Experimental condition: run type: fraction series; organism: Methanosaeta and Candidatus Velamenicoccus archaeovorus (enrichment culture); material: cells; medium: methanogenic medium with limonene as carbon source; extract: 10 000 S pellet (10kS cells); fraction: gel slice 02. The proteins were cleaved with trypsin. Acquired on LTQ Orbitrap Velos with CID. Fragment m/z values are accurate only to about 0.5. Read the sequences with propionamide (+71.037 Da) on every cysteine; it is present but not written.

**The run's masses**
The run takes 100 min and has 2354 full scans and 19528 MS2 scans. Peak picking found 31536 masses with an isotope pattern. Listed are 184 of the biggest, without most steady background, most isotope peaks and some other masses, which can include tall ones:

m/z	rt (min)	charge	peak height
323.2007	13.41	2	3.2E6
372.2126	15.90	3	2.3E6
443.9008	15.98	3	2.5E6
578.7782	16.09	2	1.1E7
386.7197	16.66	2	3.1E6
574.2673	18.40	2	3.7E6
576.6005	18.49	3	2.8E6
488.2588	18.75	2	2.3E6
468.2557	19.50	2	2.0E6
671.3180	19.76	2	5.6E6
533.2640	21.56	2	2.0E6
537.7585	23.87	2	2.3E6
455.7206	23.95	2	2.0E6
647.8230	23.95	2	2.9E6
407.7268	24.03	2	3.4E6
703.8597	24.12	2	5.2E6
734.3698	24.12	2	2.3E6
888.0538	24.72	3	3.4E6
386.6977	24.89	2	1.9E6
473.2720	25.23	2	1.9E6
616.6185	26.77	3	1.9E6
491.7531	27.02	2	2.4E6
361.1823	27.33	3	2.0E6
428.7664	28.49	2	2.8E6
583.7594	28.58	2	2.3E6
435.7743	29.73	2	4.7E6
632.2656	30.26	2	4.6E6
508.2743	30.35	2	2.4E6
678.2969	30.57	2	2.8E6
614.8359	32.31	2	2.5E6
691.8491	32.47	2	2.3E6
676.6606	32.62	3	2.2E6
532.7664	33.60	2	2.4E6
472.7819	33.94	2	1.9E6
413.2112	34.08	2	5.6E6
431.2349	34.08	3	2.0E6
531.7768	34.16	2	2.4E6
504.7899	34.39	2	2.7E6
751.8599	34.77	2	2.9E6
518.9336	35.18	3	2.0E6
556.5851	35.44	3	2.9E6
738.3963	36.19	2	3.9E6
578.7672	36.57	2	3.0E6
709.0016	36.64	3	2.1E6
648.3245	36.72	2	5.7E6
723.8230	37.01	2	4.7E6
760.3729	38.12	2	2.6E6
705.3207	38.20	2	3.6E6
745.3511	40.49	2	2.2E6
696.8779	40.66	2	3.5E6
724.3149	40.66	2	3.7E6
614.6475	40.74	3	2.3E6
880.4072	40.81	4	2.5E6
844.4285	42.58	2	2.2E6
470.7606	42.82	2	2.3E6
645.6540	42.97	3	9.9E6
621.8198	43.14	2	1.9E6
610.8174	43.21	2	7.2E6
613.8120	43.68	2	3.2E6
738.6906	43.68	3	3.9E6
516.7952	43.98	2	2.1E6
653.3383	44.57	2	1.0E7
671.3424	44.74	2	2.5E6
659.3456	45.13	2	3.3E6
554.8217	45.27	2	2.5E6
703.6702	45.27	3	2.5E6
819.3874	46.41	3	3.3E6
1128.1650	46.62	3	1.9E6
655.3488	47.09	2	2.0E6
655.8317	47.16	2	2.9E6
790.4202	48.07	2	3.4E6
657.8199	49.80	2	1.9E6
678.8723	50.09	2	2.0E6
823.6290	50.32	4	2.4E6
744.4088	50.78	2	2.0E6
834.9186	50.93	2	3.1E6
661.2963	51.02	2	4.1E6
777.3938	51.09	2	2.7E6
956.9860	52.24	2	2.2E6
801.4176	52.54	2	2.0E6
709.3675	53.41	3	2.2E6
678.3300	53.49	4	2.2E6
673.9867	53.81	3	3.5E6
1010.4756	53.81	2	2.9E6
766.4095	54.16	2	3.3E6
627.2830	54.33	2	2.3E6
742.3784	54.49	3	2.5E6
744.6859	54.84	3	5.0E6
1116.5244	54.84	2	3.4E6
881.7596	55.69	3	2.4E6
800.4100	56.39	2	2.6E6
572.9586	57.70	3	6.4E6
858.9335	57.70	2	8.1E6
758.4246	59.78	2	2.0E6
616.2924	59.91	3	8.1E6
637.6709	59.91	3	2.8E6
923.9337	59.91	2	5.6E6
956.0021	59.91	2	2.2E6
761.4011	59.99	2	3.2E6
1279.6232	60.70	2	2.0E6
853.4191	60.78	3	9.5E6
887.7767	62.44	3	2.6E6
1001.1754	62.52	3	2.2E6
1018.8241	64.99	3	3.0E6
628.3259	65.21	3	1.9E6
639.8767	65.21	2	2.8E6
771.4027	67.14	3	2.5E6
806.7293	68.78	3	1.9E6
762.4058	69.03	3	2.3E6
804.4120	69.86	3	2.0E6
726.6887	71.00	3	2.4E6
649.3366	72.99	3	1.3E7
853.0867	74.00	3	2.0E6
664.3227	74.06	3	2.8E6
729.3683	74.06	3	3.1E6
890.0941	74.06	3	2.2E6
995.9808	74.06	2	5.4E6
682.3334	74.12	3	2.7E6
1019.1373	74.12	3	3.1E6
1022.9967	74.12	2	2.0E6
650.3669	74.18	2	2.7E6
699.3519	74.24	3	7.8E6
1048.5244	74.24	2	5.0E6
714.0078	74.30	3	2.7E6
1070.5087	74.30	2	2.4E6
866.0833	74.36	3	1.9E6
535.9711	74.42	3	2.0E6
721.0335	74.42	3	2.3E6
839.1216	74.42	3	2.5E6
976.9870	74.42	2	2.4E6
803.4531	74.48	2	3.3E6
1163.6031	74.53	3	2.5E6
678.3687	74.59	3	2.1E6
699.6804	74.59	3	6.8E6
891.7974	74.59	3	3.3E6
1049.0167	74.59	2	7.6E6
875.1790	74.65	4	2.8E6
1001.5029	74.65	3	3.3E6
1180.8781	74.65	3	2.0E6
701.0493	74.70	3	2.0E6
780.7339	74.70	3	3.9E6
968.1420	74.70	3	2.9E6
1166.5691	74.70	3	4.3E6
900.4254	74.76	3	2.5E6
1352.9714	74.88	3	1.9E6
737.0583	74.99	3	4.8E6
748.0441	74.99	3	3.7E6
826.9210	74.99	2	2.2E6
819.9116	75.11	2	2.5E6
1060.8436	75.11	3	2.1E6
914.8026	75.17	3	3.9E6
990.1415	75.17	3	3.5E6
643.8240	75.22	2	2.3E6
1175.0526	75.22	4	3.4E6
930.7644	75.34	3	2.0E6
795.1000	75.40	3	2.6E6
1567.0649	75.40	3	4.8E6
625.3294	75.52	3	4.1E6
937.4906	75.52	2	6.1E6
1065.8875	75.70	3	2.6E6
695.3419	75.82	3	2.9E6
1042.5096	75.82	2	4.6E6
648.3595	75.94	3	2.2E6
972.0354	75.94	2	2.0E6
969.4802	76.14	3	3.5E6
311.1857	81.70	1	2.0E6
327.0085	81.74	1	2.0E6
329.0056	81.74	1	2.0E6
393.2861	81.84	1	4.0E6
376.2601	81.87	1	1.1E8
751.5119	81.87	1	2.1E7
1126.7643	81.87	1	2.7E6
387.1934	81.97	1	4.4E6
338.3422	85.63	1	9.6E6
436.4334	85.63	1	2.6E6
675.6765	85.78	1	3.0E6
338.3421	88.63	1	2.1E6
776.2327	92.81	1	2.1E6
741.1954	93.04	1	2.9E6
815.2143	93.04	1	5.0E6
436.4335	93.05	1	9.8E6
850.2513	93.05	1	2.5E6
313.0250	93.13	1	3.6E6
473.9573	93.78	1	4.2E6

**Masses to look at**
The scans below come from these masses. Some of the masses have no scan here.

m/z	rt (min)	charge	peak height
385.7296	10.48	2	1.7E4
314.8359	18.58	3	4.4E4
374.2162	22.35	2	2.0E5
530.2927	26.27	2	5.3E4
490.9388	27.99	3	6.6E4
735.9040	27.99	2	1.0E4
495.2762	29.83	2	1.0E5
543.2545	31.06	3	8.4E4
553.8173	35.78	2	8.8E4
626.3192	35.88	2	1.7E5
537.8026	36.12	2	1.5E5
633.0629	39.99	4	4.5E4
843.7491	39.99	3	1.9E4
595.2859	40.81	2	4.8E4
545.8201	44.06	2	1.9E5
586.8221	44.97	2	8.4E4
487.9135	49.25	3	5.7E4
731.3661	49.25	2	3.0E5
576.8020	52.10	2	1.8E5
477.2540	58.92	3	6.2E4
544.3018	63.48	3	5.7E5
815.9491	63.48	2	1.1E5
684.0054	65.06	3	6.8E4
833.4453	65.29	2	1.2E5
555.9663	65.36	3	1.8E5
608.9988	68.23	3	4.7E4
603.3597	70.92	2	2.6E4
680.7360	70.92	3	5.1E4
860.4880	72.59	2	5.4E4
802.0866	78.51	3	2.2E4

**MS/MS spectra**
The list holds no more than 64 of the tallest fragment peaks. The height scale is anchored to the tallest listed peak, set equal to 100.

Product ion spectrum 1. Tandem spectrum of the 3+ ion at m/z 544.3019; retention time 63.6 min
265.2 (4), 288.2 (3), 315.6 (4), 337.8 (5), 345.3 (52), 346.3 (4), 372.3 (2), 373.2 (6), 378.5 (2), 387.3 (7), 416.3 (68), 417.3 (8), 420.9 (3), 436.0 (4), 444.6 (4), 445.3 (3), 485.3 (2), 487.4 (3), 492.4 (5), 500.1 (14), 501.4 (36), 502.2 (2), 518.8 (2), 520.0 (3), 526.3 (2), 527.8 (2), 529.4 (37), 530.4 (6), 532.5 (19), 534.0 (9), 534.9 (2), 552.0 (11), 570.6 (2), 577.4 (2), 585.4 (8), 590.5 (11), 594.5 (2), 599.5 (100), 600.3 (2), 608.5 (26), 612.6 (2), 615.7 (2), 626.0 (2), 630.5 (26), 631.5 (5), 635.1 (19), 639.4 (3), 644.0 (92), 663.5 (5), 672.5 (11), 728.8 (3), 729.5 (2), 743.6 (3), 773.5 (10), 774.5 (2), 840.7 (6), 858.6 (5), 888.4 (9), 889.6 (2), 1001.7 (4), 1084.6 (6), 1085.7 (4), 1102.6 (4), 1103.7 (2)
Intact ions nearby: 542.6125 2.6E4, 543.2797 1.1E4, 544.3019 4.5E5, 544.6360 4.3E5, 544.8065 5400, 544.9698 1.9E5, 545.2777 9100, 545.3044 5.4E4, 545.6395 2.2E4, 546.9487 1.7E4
Candidate sequences:
- DGTRFPVDLTIAGIR | 0.99
Matched peaks: 288.2 = y2; 345.3 = y3; 416.3 = y4; 529.4 = y5; 265.2 = y5²⁺; 630.5 = y6; 743.6 = y7; 372.3 = y7²⁺; 858.6 = y8; 527.8 = y10²⁺; 577.4 = b5; 337.8 = b6²⁺; 773.5 = b7; 387.3 = b7²⁺; 888.4 = b8; 1001.7 = b9; 501.4 = b9²⁺; 1102.6 = b10; 552.0 = b10²⁺; 608.5 = b11²⁺; 644.0 = b12²⁺; 672.5 = b13²⁺; 500.1 = y14-H2O³⁺; 1084.6 = b10-H2O; 599.5 = b11-H2O²⁺; 635.1 = b12-H2O²⁺; 417.3 = y4+i; 530.4 = y5+i; 631.5 = y6+i; 774.5 = b7+i; 889.6 = b8+i; 1085.7 = b10-H2O+i; 1103.7 = b10+i

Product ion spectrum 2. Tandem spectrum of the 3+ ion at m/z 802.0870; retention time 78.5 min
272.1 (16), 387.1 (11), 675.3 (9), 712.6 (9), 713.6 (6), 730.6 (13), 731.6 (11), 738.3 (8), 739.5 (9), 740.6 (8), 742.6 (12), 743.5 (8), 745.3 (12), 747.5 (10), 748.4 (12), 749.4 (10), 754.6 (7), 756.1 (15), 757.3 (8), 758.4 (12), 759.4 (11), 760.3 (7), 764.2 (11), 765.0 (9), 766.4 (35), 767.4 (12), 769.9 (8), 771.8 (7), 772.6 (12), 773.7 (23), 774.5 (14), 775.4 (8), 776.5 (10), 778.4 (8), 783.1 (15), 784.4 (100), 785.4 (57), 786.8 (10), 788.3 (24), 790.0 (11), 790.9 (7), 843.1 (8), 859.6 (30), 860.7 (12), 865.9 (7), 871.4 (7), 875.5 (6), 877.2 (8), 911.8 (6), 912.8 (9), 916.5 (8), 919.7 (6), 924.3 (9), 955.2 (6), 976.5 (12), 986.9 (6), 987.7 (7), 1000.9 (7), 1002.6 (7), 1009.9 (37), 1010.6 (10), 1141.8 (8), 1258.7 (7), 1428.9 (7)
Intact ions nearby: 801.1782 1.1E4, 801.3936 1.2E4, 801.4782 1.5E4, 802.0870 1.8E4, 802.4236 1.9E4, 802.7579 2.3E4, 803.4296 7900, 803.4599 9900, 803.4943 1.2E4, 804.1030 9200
Candidate sequences:
- DAVEFLIAGATAVAVGTANFVDPR | 0.90
Matched peaks: 272.1 = y2; 387.1 = y3; 976.5 = y9; 745.3 = y15²⁺; 773.7 = y16²⁺; 865.9 = y18²⁺; 675.3 = b6; 788.3 = b7; 859.6 = b8; 916.5 = b9; 1258.7 = b13; 1428.9 = b15; 1009.9 = b21²⁺; 860.7 = b8+i

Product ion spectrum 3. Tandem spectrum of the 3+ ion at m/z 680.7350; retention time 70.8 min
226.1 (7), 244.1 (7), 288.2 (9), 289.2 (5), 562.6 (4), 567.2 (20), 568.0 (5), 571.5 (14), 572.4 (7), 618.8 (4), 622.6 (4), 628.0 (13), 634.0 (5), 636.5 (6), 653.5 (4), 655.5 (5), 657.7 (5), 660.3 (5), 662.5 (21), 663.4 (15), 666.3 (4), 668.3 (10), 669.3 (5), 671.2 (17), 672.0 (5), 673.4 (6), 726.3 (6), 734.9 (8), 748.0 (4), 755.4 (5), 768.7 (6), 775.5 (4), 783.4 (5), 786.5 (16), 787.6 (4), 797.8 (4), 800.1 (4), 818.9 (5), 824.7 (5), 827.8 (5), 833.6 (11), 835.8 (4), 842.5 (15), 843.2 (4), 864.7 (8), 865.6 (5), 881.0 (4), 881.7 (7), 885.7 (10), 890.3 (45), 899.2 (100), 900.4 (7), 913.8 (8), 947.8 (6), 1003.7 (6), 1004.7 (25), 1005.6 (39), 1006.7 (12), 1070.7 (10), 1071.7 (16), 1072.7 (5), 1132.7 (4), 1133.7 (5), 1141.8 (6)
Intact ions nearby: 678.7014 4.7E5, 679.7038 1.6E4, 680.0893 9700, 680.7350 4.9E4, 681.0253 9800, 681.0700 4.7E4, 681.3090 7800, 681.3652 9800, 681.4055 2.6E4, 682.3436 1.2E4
Candidate sequences:
- KIESSILEQLIITNTIPK | 0.99
Matched peaks: 244.1 = y2; 673.4 = y6; 786.5 = y7; 571.5 = b10²⁺; 628.0 = b11²⁺; 734.9 = b13²⁺; 842.5 = b15²⁺; 899.2 = b16²⁺; 226.1 = y2-H2O; 833.6 = b15-H2O²⁺; 890.3 = b16-H2O²⁺; 787.6 = y7+i

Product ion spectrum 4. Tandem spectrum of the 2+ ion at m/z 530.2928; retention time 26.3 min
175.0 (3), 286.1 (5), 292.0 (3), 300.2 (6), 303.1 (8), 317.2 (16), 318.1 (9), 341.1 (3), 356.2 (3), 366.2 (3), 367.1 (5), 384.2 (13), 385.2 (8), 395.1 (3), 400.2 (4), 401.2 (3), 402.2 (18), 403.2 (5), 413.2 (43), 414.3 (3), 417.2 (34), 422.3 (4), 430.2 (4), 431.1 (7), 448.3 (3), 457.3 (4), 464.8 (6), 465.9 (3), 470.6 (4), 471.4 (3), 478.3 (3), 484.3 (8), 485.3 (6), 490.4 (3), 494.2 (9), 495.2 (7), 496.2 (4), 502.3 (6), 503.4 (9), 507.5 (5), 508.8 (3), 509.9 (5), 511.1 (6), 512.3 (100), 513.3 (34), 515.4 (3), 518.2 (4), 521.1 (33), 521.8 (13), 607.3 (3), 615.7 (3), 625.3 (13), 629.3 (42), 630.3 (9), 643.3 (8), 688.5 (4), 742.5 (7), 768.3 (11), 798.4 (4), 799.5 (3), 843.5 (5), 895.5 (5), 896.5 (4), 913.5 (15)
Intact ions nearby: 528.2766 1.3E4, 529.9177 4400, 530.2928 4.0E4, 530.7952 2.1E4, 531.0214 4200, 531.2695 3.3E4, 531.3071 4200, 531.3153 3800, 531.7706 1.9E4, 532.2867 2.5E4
Candidate sequences:
- ESTLVLNRQ | 0.98
Matched peaks: 303.1 = y2; 417.2 = y3; 629.3 = y5; 742.5 = y6; 843.5 = y7; 318.1 = b3; 431.1 = b4; 643.3 = b6; 913.5 = b8; 286.1 = y2-NH3; 400.2 = y3-NH3; 512.3 = b5-H2O; 625.3 = b6-H2O; 895.5 = b8-H2O; 413.2 = b4-H2O or y7-H2O²⁺; 521.1 = precursor-H2O²⁺; 513.3 = b5-H2O+i; 630.3 = y5+i

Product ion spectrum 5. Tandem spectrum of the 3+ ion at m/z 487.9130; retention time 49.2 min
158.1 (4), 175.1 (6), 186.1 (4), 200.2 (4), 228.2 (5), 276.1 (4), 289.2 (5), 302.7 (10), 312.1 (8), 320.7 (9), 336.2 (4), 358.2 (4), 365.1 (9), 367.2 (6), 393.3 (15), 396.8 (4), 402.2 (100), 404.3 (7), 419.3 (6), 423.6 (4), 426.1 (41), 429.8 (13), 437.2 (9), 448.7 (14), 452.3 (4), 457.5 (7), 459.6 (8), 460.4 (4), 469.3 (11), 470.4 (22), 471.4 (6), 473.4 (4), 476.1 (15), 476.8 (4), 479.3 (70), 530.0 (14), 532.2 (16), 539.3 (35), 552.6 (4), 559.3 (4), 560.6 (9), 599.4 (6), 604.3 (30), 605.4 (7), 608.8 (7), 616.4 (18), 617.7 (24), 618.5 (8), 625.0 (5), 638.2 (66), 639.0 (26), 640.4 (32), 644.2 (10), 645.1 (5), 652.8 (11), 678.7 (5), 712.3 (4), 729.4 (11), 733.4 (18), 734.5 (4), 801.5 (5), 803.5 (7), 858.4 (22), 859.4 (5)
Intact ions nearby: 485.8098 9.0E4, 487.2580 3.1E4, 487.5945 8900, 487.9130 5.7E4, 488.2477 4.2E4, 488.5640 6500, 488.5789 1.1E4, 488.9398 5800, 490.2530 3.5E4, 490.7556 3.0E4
Candidate sequences:
- NIEAMGLEISQEK | 0.99
Matched peaks: 276.1 = y2; 404.3 = y3; 604.3 = y5; 302.7 = y5²⁺; 733.4 = y6; 367.2 = y6²⁺; 452.3 = y8²⁺; 617.7 = y11²⁺; 228.2 = b2; 559.3 = b5; 616.4 = b6; 729.4 = b7; 365.1 = b7²⁺; 858.4 = b8; 429.8 = b8²⁺; 530.0 = b10²⁺; 712.3 = b7-NH3; 200.2 = a2; 605.4 = y5+i; 734.5 = y6+i; 859.4 = b8+i

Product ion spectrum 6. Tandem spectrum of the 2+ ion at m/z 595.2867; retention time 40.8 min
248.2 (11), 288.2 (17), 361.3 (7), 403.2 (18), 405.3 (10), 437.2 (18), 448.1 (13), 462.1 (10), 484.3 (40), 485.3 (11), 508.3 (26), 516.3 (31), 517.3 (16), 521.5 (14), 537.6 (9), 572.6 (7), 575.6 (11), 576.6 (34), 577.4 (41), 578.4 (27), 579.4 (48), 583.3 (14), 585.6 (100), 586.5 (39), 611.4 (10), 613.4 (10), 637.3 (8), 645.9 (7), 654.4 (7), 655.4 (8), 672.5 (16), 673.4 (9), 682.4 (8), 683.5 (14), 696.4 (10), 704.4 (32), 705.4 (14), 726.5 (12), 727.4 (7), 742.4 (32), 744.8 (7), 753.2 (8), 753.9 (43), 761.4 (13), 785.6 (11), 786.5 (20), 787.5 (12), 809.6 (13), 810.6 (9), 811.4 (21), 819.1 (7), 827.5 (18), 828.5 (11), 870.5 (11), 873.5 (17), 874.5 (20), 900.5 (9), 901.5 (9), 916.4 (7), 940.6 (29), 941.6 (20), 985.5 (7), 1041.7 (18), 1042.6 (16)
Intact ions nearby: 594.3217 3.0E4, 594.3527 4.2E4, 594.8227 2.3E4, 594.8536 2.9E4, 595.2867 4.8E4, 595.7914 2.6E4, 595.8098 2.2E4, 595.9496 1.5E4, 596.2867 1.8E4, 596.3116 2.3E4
Candidate sequences:
- FGDQYAAYVR | 0.99
Matched peaks: 437.2 = y3; 508.3 = y4; 579.4 = y5; 742.4 = y6; 870.5 = y7; 985.5 = y8; 448.1 = b4; 611.4 = b5; 682.4 = b6; 753.2 = b7; 916.4 = b8; 654.4 = a6

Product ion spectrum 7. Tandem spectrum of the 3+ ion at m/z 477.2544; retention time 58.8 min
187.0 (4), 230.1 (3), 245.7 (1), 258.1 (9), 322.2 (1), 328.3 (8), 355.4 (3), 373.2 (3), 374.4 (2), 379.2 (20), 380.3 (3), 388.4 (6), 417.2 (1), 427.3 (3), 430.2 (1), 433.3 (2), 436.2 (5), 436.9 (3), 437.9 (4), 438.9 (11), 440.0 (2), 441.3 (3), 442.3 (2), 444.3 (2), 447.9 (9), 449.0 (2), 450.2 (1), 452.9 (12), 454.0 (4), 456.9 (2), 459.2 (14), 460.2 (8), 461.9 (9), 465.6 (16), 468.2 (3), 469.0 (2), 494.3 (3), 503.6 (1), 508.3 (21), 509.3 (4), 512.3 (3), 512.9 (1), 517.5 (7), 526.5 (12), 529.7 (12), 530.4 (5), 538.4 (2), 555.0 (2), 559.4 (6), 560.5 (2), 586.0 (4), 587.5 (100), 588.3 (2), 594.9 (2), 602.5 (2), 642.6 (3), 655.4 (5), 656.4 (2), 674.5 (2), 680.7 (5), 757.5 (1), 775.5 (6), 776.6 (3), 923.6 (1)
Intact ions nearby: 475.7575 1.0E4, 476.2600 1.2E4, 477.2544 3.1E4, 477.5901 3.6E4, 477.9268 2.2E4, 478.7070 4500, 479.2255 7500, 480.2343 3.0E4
Candidate sequences:
- KIIGFDTFEGFR | 0.99
Matched peaks: 508.3 = y4; 655.4 = y5; 436.2 = y7²⁺; 538.4 = y9²⁺; 594.9 = y10²⁺; 355.4 = b3; 559.4 = b5; 674.5 = b6; 775.5 = b7; 388.4 = b7²⁺; 461.9 = b8²⁺; 526.5 = b9²⁺; 452.9 = b8-H2O²⁺; 379.2 = y3 or y6²⁺; 509.3 = y4+i; 560.5 = b5+i; 776.6 = b7+i

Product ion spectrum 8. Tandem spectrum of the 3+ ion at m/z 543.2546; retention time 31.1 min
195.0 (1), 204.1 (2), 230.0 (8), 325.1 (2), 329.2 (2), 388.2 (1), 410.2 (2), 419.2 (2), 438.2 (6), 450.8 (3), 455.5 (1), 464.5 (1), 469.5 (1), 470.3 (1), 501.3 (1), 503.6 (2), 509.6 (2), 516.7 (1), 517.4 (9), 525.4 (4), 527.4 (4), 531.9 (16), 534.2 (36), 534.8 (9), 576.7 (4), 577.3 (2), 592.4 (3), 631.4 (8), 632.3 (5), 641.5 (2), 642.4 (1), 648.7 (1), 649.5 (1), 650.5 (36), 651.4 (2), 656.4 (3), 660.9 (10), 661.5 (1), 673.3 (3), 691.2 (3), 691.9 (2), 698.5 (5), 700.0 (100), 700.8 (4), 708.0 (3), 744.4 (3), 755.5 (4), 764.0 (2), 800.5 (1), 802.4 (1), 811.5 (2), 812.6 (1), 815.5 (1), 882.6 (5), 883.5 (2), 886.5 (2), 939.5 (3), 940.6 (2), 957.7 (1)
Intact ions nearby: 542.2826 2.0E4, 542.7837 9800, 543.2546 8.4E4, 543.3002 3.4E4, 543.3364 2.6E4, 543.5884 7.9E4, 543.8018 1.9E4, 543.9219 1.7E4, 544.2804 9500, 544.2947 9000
Candidate sequences:
- TQVFVNHEGDYYR | 0.99
Matched peaks: 673.3 = y5; 939.5 = y7; 527.4 = y8²⁺; 576.7 = y9²⁺; 650.5 = y10²⁺; 700.0 = y11²⁺; 230.0 = b2; 329.2 = b3; 940.6 = y7+i

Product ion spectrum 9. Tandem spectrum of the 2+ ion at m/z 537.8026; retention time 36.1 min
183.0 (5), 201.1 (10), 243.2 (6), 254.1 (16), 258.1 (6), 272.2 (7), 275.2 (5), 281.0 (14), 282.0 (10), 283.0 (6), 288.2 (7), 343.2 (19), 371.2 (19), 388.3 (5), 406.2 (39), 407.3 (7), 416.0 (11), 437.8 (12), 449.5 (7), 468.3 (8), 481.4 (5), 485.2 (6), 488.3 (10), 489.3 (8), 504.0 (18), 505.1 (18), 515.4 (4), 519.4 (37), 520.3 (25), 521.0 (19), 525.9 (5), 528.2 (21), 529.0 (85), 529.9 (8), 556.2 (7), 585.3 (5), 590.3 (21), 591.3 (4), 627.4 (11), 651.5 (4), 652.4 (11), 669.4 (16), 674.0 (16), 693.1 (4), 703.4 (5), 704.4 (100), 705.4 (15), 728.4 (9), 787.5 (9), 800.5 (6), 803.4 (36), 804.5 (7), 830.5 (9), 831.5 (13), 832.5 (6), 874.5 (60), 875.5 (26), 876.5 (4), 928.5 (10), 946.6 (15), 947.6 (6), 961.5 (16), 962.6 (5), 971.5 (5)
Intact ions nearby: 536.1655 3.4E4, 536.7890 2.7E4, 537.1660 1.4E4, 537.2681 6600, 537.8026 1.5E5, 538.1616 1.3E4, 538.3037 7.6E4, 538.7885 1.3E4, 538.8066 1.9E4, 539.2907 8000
Candidate sequences:
- LSAVNAIMQK | 0.99
Matched peaks: 275.2 = y2; 406.2 = y3; 519.4 = y4; 590.3 = y5; 704.4 = y6; 803.4 = y7; 874.5 = y8; 437.8 = y8²⁺; 961.5 = y9; 481.4 = y9²⁺; 201.1 = b2; 272.2 = b3; 371.2 = b4; 485.2 = b5; 556.2 = b6; 669.4 = b7; 800.5 = b8; 928.5 = b9; 258.1 = y2-NH3; 388.3 = y3-H2O; 183.0 = b2-H2O; 254.1 = b3-H2O; 468.3 = b5-NH3; 651.5 = b7-H2O; 652.4 = b7-NH3; 343.2 = a4; 529.0 = precursor-H2O²⁺; 407.3 = y3+i; 591.3 = y5+i; 705.4 = y6+i; 804.5 = y7+i; 875.5 = y8+i; 962.6 = y9+i

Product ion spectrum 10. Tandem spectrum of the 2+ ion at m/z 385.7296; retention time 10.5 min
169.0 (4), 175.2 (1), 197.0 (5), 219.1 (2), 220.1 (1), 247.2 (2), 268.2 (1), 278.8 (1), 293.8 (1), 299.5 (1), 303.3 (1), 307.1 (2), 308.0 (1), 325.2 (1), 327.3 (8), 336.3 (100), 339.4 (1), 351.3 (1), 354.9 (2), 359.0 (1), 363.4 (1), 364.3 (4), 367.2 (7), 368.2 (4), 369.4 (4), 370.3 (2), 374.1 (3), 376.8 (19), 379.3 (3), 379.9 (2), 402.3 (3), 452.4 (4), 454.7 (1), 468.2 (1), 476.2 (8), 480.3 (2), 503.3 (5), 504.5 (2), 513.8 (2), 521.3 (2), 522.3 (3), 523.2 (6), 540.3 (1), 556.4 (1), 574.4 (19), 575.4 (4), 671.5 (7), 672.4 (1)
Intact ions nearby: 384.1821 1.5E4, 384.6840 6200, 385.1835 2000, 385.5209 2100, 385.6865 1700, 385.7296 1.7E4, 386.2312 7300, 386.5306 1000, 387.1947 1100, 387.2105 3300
Candidate sequences:
- VPATVQR | 0.99
Matched peaks: 402.3 = y3; 503.3 = y4; 574.4 = y5; 671.5 = y6; 336.3 = y6²⁺; 197.0 = b2; 327.3 = y6-H2O²⁺; 376.8 = precursor-H2O²⁺; 504.5 = y4+i; 575.4 = y5+i; 672.4 = y6+i

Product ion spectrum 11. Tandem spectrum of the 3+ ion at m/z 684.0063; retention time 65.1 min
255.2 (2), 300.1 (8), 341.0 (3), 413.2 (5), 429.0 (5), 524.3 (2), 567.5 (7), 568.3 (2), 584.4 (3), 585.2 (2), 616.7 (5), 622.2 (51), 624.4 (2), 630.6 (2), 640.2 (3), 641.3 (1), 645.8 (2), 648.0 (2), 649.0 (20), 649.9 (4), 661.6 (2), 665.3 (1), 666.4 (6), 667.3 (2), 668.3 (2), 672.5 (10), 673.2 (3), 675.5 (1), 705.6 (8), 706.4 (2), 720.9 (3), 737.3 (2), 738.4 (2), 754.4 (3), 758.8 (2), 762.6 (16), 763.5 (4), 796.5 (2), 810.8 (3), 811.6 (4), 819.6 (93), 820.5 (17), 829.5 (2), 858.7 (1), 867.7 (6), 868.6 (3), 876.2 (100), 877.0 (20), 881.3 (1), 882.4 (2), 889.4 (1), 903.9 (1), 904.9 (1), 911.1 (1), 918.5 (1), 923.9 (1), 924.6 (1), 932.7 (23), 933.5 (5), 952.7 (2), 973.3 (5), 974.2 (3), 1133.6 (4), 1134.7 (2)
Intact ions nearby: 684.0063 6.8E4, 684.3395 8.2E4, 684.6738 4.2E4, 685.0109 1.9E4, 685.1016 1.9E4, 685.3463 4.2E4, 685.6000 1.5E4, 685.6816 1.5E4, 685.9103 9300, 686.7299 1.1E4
Candidate sequences:
- DALLNNLYPFSSGSHWTK | 0.99
Matched peaks: 1133.6 = y10; 567.5 = y10²⁺; 649.0 = y11²⁺; 705.6 = y12²⁺; 762.6 = y13²⁺; 819.6 = y14²⁺; 876.2 = y15²⁺; 584.4 = y15³⁺; 932.7 = y16²⁺; 622.2 = y16³⁺; 300.1 = b3; 413.2 = b4; 754.4 = b7; 668.3 = b12²⁺; 1134.7 = y10+i

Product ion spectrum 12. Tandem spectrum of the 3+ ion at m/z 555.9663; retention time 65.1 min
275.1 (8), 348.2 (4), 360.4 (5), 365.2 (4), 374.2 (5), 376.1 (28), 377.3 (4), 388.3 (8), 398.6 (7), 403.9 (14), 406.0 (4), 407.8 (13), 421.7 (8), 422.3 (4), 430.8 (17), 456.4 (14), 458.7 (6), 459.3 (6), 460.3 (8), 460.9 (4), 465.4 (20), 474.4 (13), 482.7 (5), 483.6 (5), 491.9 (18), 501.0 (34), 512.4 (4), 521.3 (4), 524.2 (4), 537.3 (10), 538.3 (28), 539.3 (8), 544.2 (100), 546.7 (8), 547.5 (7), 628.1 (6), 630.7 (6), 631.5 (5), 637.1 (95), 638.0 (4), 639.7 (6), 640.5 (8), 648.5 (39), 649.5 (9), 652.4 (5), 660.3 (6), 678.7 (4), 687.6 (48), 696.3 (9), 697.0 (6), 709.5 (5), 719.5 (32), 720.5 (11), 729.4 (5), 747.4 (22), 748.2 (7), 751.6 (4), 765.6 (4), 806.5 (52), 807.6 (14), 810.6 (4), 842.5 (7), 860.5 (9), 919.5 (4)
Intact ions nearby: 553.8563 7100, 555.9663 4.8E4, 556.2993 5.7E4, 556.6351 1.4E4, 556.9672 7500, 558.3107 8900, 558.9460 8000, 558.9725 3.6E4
Candidate sequences:
- EYTPQQISAFILQK | 0.99
Matched peaks: 388.3 = y3; 648.5 = y5; 719.5 = y6; 806.5 = y7; 403.9 = y7²⁺; 460.3 = y8²⁺; 637.1 = y11²⁺; 687.6 = y12²⁺; 747.4 = b6; 860.5 = b7; 430.8 = b7²⁺; 474.4 = b8²⁺; 696.3 = b12²⁺; 376.1 = b3-H2O; 729.4 = b6-H2O; 465.4 = b8-H2O²⁺; 501.0 = b9-H2O²⁺; 275.1 = y2 or b2-H2O; 377.3 = b3-H2O+i; 649.5 = y5+i; 720.5 = y6+i; 748.2 = b6+i; 807.6 = y7+i

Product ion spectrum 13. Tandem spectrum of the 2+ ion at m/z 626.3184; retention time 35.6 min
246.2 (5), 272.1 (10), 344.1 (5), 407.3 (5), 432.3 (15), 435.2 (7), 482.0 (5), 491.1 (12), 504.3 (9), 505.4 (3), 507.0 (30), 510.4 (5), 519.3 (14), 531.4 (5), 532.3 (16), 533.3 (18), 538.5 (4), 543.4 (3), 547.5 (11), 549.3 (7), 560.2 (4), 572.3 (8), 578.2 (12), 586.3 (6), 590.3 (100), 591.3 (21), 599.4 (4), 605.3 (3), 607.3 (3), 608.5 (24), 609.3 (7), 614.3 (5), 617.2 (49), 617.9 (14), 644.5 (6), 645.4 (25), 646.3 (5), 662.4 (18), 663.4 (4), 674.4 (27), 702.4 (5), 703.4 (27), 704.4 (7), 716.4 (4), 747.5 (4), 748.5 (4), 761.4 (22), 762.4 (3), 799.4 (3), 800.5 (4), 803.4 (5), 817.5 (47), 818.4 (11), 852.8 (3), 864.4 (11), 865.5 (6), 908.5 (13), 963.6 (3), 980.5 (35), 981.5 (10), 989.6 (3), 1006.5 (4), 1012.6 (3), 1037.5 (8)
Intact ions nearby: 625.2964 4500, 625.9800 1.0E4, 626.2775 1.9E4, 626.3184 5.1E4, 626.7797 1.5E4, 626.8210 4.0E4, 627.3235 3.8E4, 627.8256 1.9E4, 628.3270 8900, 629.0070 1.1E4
Candidate sequences:
- TGLYNLGTGEAR | 0.99
Matched peaks: 246.2 = y2; 432.3 = y4; 533.3 = y5; 590.3 = y6; 703.4 = y7; 817.5 = y8; 980.5 = y9; 491.1 = y9²⁺; 547.5 = y10²⁺; 272.1 = b3; 435.2 = b4; 549.3 = b5; 662.4 = b6; 1006.5 = b10; 572.3 = y6-H2O; 799.4 = y8-H2O; 800.5 = y8-NH3; 963.6 = y9-NH3; 531.4 = b5-H2O; 532.3 = b5-NH3; 645.4 = b6-NH3; 702.4 = b7-NH3; 803.4 = b8-NH3; 989.6 = b10-NH3; 407.3 = a4; 617.2 = precursor-H2O²⁺; 591.3 = y6+i; 646.3 = b6-NH3+i; 663.4 = b6+i; 704.4 = y7+i; 818.4 = y8+i; 981.5 = y9+i

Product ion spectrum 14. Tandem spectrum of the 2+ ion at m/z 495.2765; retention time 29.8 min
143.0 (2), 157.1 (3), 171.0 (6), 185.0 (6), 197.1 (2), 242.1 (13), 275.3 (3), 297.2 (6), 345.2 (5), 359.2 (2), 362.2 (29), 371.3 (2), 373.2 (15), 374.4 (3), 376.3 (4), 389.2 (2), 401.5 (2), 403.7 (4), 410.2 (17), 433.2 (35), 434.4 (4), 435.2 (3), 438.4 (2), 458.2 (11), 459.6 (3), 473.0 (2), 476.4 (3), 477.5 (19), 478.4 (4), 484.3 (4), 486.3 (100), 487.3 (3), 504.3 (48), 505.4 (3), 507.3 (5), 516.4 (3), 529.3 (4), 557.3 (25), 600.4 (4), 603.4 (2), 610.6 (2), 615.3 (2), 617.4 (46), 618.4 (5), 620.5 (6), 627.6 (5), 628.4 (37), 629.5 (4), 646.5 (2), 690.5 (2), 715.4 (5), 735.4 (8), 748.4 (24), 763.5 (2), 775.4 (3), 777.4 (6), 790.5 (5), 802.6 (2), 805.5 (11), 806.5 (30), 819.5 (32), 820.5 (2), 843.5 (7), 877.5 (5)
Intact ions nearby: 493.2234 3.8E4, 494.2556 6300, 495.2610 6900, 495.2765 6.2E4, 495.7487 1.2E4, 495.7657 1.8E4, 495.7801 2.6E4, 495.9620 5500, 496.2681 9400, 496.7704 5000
Candidate sequences:
- GLAMIAASQK | 0.99
Matched peaks: 275.3 = y2; 362.2 = y3; 433.2 = y4; 504.3 = y5; 617.4 = y6; 748.4 = y7; 819.5 = y8; 410.2 = y8²⁺; 242.1 = b3; 373.2 = b4; 557.3 = b6; 628.4 = b7; 715.4 = b8; 843.5 = b9; 143.0 = a2; 529.3 = a6; 434.4 = y4+i; 505.4 = y5+i; 618.4 = y6+i; 629.5 = b7+i; 820.5 = y8+i

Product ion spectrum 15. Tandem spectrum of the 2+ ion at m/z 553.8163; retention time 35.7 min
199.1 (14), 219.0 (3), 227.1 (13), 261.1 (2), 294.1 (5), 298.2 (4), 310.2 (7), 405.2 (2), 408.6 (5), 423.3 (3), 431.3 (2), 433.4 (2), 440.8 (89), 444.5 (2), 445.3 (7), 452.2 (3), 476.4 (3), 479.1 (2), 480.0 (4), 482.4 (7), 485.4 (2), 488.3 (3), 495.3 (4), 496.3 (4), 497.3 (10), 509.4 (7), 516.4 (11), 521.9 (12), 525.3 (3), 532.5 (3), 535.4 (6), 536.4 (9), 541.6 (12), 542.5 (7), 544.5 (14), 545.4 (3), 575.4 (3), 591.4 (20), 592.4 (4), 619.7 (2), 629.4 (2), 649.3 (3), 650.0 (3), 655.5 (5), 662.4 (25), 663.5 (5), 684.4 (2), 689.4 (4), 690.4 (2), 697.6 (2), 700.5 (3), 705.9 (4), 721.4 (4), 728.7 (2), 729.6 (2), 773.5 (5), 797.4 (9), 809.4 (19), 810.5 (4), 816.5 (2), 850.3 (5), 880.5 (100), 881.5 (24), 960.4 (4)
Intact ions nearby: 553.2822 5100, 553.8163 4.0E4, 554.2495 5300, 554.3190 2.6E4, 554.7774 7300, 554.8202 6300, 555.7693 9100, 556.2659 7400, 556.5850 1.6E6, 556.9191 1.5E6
Candidate sequences:
- LIAM[Oxidation]APAIYK | 0.99
Matched peaks: 310.2 = y2; 423.3 = y3; 591.4 = y5; 662.4 = y6; 809.4 = y7; 880.5 = y8; 440.8 = y8²⁺; 497.3 = y9²⁺; 227.1 = b2; 298.2 = b3; 445.3 = b4; 516.4 = b5; 684.4 = b7; 797.4 = b8; 199.1 = a2; 592.4 = y5+i; 663.5 = y6+i; 810.5 = y7+i; 881.5 = y8+i

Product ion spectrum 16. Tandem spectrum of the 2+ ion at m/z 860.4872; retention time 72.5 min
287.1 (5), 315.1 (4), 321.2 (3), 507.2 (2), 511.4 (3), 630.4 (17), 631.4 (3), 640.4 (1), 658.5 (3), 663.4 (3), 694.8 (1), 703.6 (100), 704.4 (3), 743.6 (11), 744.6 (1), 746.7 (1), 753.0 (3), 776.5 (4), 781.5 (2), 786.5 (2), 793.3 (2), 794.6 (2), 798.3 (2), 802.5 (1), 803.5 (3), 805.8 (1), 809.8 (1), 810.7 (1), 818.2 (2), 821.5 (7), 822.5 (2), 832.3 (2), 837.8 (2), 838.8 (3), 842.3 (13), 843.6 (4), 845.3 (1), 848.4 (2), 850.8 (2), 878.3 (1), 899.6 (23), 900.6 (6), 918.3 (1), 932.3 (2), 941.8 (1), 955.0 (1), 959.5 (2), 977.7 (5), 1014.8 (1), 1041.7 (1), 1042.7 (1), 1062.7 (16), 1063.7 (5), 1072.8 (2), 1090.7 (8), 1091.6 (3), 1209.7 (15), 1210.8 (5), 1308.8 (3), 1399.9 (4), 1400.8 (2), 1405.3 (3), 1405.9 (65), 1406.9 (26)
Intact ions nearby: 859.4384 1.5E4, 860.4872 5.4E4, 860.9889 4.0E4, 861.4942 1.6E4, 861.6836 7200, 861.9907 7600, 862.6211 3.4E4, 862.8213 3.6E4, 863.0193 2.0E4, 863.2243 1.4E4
Candidate sequences:
- SAGVPVFYGVLPLVSSK | 0.99
Matched peaks: 321.2 = y3; 630.4 = y6; 743.6 = y7; 899.6 = y9; 1062.7 = y10; 1209.7 = y11; 1308.8 = y12; 1405.9 = y13; 703.6 = y13²⁺; 753.0 = y14²⁺; 315.1 = b4; 511.4 = b6; 658.5 = b7; 821.5 = b8; 977.7 = b10; 1090.7 = b11; 1399.9 = b14; 803.5 = b8-H2O; 959.5 = b10-H2O; 631.4 = y6+i; 744.6 = y7+i; 822.5 = b8+i; 900.6 = y9+i; 1063.7 = y10+i; 1091.6 = b11+i; 1210.8 = y11+i; 1400.8 = b14+i; 1406.9 = y13+i

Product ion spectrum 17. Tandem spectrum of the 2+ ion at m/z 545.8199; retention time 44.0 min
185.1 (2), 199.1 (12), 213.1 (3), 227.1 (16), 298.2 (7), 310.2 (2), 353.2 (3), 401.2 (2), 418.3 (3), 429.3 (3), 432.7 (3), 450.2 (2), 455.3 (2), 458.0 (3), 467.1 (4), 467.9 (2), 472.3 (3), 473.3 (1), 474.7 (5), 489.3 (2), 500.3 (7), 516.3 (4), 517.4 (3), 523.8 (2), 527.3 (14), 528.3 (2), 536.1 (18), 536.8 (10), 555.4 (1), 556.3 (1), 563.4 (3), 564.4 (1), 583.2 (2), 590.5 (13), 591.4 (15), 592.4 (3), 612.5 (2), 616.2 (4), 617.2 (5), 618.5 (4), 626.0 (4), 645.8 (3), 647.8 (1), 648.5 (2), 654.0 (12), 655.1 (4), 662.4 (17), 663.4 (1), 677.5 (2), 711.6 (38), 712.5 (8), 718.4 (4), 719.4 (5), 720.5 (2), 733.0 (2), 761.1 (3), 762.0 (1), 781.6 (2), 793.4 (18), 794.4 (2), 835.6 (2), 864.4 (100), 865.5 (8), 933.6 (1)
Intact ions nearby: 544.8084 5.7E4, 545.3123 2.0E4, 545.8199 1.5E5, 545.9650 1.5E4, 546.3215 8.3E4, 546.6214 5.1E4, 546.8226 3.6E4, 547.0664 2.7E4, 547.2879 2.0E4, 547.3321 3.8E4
Compared with scan 15, this peptide measures about 15.99 Da lighter. Recurring here: scan 15's b2, b3, y5 and y6. Moved by the same mass, divided by the ion's charge: scan 15's b4 to 429.3, b5 to 500.3, y7 to 793.4, y8 to 864.4, y8²⁺ to 432.7.
Candidate sequences:
- LIAMAPAIYK | 0.99
Matched peaks: 591.4 = y5; 662.4 = y6; 793.4 = y7; 864.4 = y8; 432.7 = y8²⁺; 227.1 = b2; 298.2 = b3; 429.3 = b4; 500.3 = b5; 199.1 = a2; 472.3 = a5; 536.8 = precursor-H2O²⁺; 592.4 = y5+i; 663.4 = y6+i; 794.4 = y7+i; 865.5 = y8+i

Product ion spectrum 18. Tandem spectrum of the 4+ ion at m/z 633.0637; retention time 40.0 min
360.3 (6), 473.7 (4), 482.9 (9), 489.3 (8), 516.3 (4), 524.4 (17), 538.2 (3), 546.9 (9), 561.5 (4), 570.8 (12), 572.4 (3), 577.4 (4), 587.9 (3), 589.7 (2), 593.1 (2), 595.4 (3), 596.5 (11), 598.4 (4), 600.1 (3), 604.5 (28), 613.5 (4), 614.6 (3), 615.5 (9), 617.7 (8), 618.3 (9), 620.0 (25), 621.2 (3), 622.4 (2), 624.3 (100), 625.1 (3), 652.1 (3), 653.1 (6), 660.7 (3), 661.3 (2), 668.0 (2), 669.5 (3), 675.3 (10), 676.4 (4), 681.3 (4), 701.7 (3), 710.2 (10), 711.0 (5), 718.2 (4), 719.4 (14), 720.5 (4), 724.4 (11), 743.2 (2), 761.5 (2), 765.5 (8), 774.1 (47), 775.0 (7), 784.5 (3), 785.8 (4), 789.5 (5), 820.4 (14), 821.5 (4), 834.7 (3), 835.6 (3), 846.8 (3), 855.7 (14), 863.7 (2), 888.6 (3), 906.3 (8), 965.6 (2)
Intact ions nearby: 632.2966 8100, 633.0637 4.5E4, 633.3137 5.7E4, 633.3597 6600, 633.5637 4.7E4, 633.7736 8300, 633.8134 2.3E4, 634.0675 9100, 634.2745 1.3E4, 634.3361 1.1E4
Candidate sequences:
- DKIHENNLQVINQYTTEEGQR | 0.99
Matched peaks: 489.3 = y4; 618.3 = y5; 820.4 = y7; 482.9 = b8²⁺; 546.9 = b9²⁺; 596.5 = b10²⁺; 710.2 = b12²⁺; 774.1 = b13²⁺; 855.7 = b14²⁺; 570.8 = b14³⁺; 906.3 = b15²⁺; 604.5 = y10-H2O²⁺ or b15³⁺; 821.5 = y7+i

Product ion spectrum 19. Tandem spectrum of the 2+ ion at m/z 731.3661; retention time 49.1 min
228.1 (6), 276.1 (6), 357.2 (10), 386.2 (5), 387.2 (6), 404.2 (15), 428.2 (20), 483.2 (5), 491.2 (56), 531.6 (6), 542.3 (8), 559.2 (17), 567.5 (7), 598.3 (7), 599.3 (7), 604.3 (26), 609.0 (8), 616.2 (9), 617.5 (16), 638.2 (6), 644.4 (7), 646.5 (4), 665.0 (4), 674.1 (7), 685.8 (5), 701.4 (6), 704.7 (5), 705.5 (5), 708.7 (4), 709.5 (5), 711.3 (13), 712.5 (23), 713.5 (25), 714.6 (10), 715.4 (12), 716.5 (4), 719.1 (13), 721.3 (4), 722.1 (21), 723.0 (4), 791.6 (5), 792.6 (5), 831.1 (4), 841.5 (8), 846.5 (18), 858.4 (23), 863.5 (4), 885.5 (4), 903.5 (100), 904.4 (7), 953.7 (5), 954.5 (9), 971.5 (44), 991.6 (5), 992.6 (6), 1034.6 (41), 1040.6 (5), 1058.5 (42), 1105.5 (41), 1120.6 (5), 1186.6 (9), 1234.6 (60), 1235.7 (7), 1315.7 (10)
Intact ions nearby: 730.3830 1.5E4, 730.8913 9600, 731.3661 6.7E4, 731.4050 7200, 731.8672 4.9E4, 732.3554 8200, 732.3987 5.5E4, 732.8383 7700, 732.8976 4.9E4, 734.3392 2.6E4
The same neutral mass as scan 5, in a different charge state and at about the same time. Recurring here: that scan's b2, b5, b6, b8, y2, y3 and y5.
Candidate sequences:
- NIEAMGLEISQEK | 0.99
Matched peaks: 276.1 = y2; 404.2 = y3; 491.2 = y4; 604.3 = y5; 846.5 = y7; 903.5 = y8; 1034.6 = y9; 1105.5 = y10; 1234.6 = y11; 228.1 = b2; 357.2 = b3; 428.2 = b4; 559.2 = b5; 616.2 = b6; 858.4 = b8; 971.5 = b9; 1058.5 = b10; 1186.6 = b11; 1315.7 = b12; 386.2 = y3-H2O; 387.2 = y3-NH3; 715.4 = y6-H2O; 885.5 = y8-H2O; 609.0 = y11-H2O²⁺; 542.3 = b5-NH3; 598.3 = b6-H2O; 599.3 = b6-NH3; 711.3 = b7-H2O; 841.5 = b8-NH3; 954.5 = b9-NH3; 1040.6 = b10-H2O; 701.4 = a7; 722.1 = precursor-H2O²⁺; 716.5 = y6-H2O+i; 904.4 = y8+i; 1235.7 = y11+i

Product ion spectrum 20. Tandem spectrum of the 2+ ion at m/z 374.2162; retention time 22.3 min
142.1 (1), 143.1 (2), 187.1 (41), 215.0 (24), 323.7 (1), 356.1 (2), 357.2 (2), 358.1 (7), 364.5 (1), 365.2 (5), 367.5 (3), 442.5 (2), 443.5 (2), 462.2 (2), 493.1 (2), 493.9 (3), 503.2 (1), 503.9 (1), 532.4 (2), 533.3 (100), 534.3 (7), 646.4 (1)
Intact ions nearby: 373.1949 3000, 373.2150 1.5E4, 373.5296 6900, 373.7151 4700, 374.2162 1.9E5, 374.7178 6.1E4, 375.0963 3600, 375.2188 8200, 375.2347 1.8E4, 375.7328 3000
Candidate sequences:
- TIADSIK | 0.95
Matched peaks: 462.2 = y4; 533.3 = y5; 215.0 = b2; 187.1 = a2; 365.2 = precursor-H2O²⁺; 534.3 = y5+i

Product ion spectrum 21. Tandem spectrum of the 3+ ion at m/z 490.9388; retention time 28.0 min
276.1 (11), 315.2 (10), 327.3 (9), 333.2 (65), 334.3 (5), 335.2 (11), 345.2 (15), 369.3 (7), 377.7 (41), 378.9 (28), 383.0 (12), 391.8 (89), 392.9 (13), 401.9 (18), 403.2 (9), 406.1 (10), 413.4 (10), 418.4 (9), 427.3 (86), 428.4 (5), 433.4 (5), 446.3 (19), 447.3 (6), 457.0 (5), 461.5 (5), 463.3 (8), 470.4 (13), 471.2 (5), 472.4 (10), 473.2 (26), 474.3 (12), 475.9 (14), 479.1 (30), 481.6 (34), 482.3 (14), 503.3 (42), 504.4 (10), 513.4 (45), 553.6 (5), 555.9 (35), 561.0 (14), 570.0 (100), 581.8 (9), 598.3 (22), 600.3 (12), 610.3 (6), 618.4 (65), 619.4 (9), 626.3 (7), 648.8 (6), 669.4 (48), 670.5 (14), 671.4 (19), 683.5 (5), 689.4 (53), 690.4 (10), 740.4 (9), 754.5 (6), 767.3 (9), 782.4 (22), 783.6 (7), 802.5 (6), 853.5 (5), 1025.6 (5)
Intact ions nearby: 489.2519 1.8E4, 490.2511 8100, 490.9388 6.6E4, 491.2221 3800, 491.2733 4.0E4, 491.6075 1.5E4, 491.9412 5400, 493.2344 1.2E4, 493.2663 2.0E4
Candidate sequences:
- VRQGEVIADGIGTR | 0.99
Matched peaks: 276.1 = y2; 333.2 = y3; 446.3 = y4; 503.3 = y5; 618.4 = y6; 689.4 = y7; 345.2 = y7²⁺; 802.5 = y8; 401.9 = y8²⁺; 669.4 = b6; 335.2 = b6²⁺; 782.4 = b7; 391.8 = b7²⁺; 853.5 = b8; 427.3 = b8²⁺; 1025.6 = b10; 513.4 = b10²⁺; 570.0 = b11²⁺; 598.3 = b12²⁺; 648.8 = b13²⁺; 315.2 = y3-H2O; 600.3 = y6-H2O; 671.4 = y7-H2O; 418.4 = b8-H2O²⁺; 475.9 = b9-H2O²⁺; 561.0 = b11-H2O²⁺; 447.3 = y4+i; 504.4 = y5+i; 619.4 = y6+i; 670.5 = b6+i; 690.4 = y7+i; 783.6 = b7+i

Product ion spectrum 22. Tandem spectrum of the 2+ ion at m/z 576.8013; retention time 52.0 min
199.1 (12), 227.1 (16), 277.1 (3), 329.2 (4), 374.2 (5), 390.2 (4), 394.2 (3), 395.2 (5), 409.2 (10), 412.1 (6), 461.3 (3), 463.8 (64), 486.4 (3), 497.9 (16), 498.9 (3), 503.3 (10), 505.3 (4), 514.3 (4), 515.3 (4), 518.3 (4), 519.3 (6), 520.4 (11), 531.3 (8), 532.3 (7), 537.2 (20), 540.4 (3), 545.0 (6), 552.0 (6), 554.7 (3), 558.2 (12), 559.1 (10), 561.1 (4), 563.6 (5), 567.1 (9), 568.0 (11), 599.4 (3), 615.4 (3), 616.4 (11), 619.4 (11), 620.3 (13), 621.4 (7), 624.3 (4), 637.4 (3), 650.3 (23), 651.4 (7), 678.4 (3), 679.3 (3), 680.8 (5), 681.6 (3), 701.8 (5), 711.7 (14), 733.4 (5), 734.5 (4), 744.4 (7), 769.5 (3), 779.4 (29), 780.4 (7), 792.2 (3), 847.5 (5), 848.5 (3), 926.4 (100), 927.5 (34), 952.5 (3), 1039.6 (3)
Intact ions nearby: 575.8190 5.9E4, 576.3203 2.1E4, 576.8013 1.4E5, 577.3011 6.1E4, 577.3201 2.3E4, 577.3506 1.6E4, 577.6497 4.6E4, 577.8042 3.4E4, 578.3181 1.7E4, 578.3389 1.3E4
Candidate sequences:
- LLFELQM[Oxidation]DK | 0.99
Matched peaks: 409.2 = y3; 537.2 = y4; 650.3 = y5; 779.4 = y6; 390.2 = y6²⁺; 926.4 = y7; 463.8 = y7²⁺; 1039.6 = y8; 520.4 = y8²⁺; 227.1 = b2; 374.2 = b3; 503.3 = b4; 616.4 = b5; 744.4 = b6; 199.1 = a2; 568.0 = precursor-H2O²⁺; 651.4 = y5+i; 780.4 = y6+i; 927.5 = y7+i

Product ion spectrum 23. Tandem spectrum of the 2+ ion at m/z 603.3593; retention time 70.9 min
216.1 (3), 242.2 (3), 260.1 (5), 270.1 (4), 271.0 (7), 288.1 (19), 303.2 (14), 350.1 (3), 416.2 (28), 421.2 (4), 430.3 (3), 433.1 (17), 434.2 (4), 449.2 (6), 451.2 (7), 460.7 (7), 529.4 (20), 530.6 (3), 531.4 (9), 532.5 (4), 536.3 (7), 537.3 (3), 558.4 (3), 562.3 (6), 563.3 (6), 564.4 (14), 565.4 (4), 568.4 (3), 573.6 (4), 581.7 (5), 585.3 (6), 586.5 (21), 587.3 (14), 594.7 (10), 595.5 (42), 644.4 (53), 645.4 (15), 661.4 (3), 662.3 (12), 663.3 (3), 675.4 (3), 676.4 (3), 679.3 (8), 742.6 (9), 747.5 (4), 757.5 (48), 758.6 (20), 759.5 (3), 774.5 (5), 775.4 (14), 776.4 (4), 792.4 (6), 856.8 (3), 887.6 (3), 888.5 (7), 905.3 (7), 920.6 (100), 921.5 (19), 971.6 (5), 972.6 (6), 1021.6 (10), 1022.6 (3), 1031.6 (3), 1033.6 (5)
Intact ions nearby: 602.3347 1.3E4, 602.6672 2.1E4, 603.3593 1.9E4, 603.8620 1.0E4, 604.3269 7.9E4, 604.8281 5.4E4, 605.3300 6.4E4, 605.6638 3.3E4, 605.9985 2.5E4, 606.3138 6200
Candidate sequences:
- FSDVLITILGK | 0.98
Matched peaks: 430.3 = y4; 531.4 = y5; 644.4 = y6; 757.5 = y7; 971.6 = y9; 350.1 = b3; 449.2 = b4; 562.3 = b5; 675.4 = b6; 421.2 = a4; 1031.6 = a10; 532.5 = y5+i; 645.4 = y6+i; 758.6 = y7+i

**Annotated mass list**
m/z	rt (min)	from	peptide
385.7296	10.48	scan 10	VPATVQR
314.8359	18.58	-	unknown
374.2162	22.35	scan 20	TIADSIK
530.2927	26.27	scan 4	ESTLVLNRQ
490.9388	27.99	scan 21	VRQGEVIADGIGTR
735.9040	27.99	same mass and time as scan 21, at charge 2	VRQGEVIADGIGTR
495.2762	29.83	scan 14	GLAMIAASQK
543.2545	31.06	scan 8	TQVFVNHEGDYYR
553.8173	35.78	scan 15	LIAM[Oxidation]APAIYK
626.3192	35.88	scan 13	TGLYNLGTGEAR
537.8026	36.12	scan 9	LSAVNAIMQK
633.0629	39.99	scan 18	DKIHENNLQVINQYTTEEGQR
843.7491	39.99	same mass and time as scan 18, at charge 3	DKIHENNLQVINQYTTEEGQR
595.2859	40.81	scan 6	FGDQYAAYVR
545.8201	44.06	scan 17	LIAMAPAIYK
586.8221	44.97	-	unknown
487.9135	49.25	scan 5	NIEAMGLEISQEK
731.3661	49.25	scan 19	NIEAMGLEISQEK
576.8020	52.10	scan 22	LLFELQM[Oxidation]DK
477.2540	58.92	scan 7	KIIGFDTFEGFR
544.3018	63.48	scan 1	DGTRFPVDLTIAGIR
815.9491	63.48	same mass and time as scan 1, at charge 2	DGTRFPVDLTIAGIR
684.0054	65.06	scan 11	DALLNNLYPFSSGSHWTK
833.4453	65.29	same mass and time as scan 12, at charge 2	EYTPQQISAFILQK
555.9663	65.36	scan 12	EYTPQQISAFILQK
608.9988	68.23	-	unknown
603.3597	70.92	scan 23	FSDVLITILGK
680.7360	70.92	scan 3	KIESSILEQLIITNTIPK
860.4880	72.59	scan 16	SAGVPVFYGVLPLVSSK
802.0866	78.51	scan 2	DAVEFLIAGATAVAVGTANFVDPR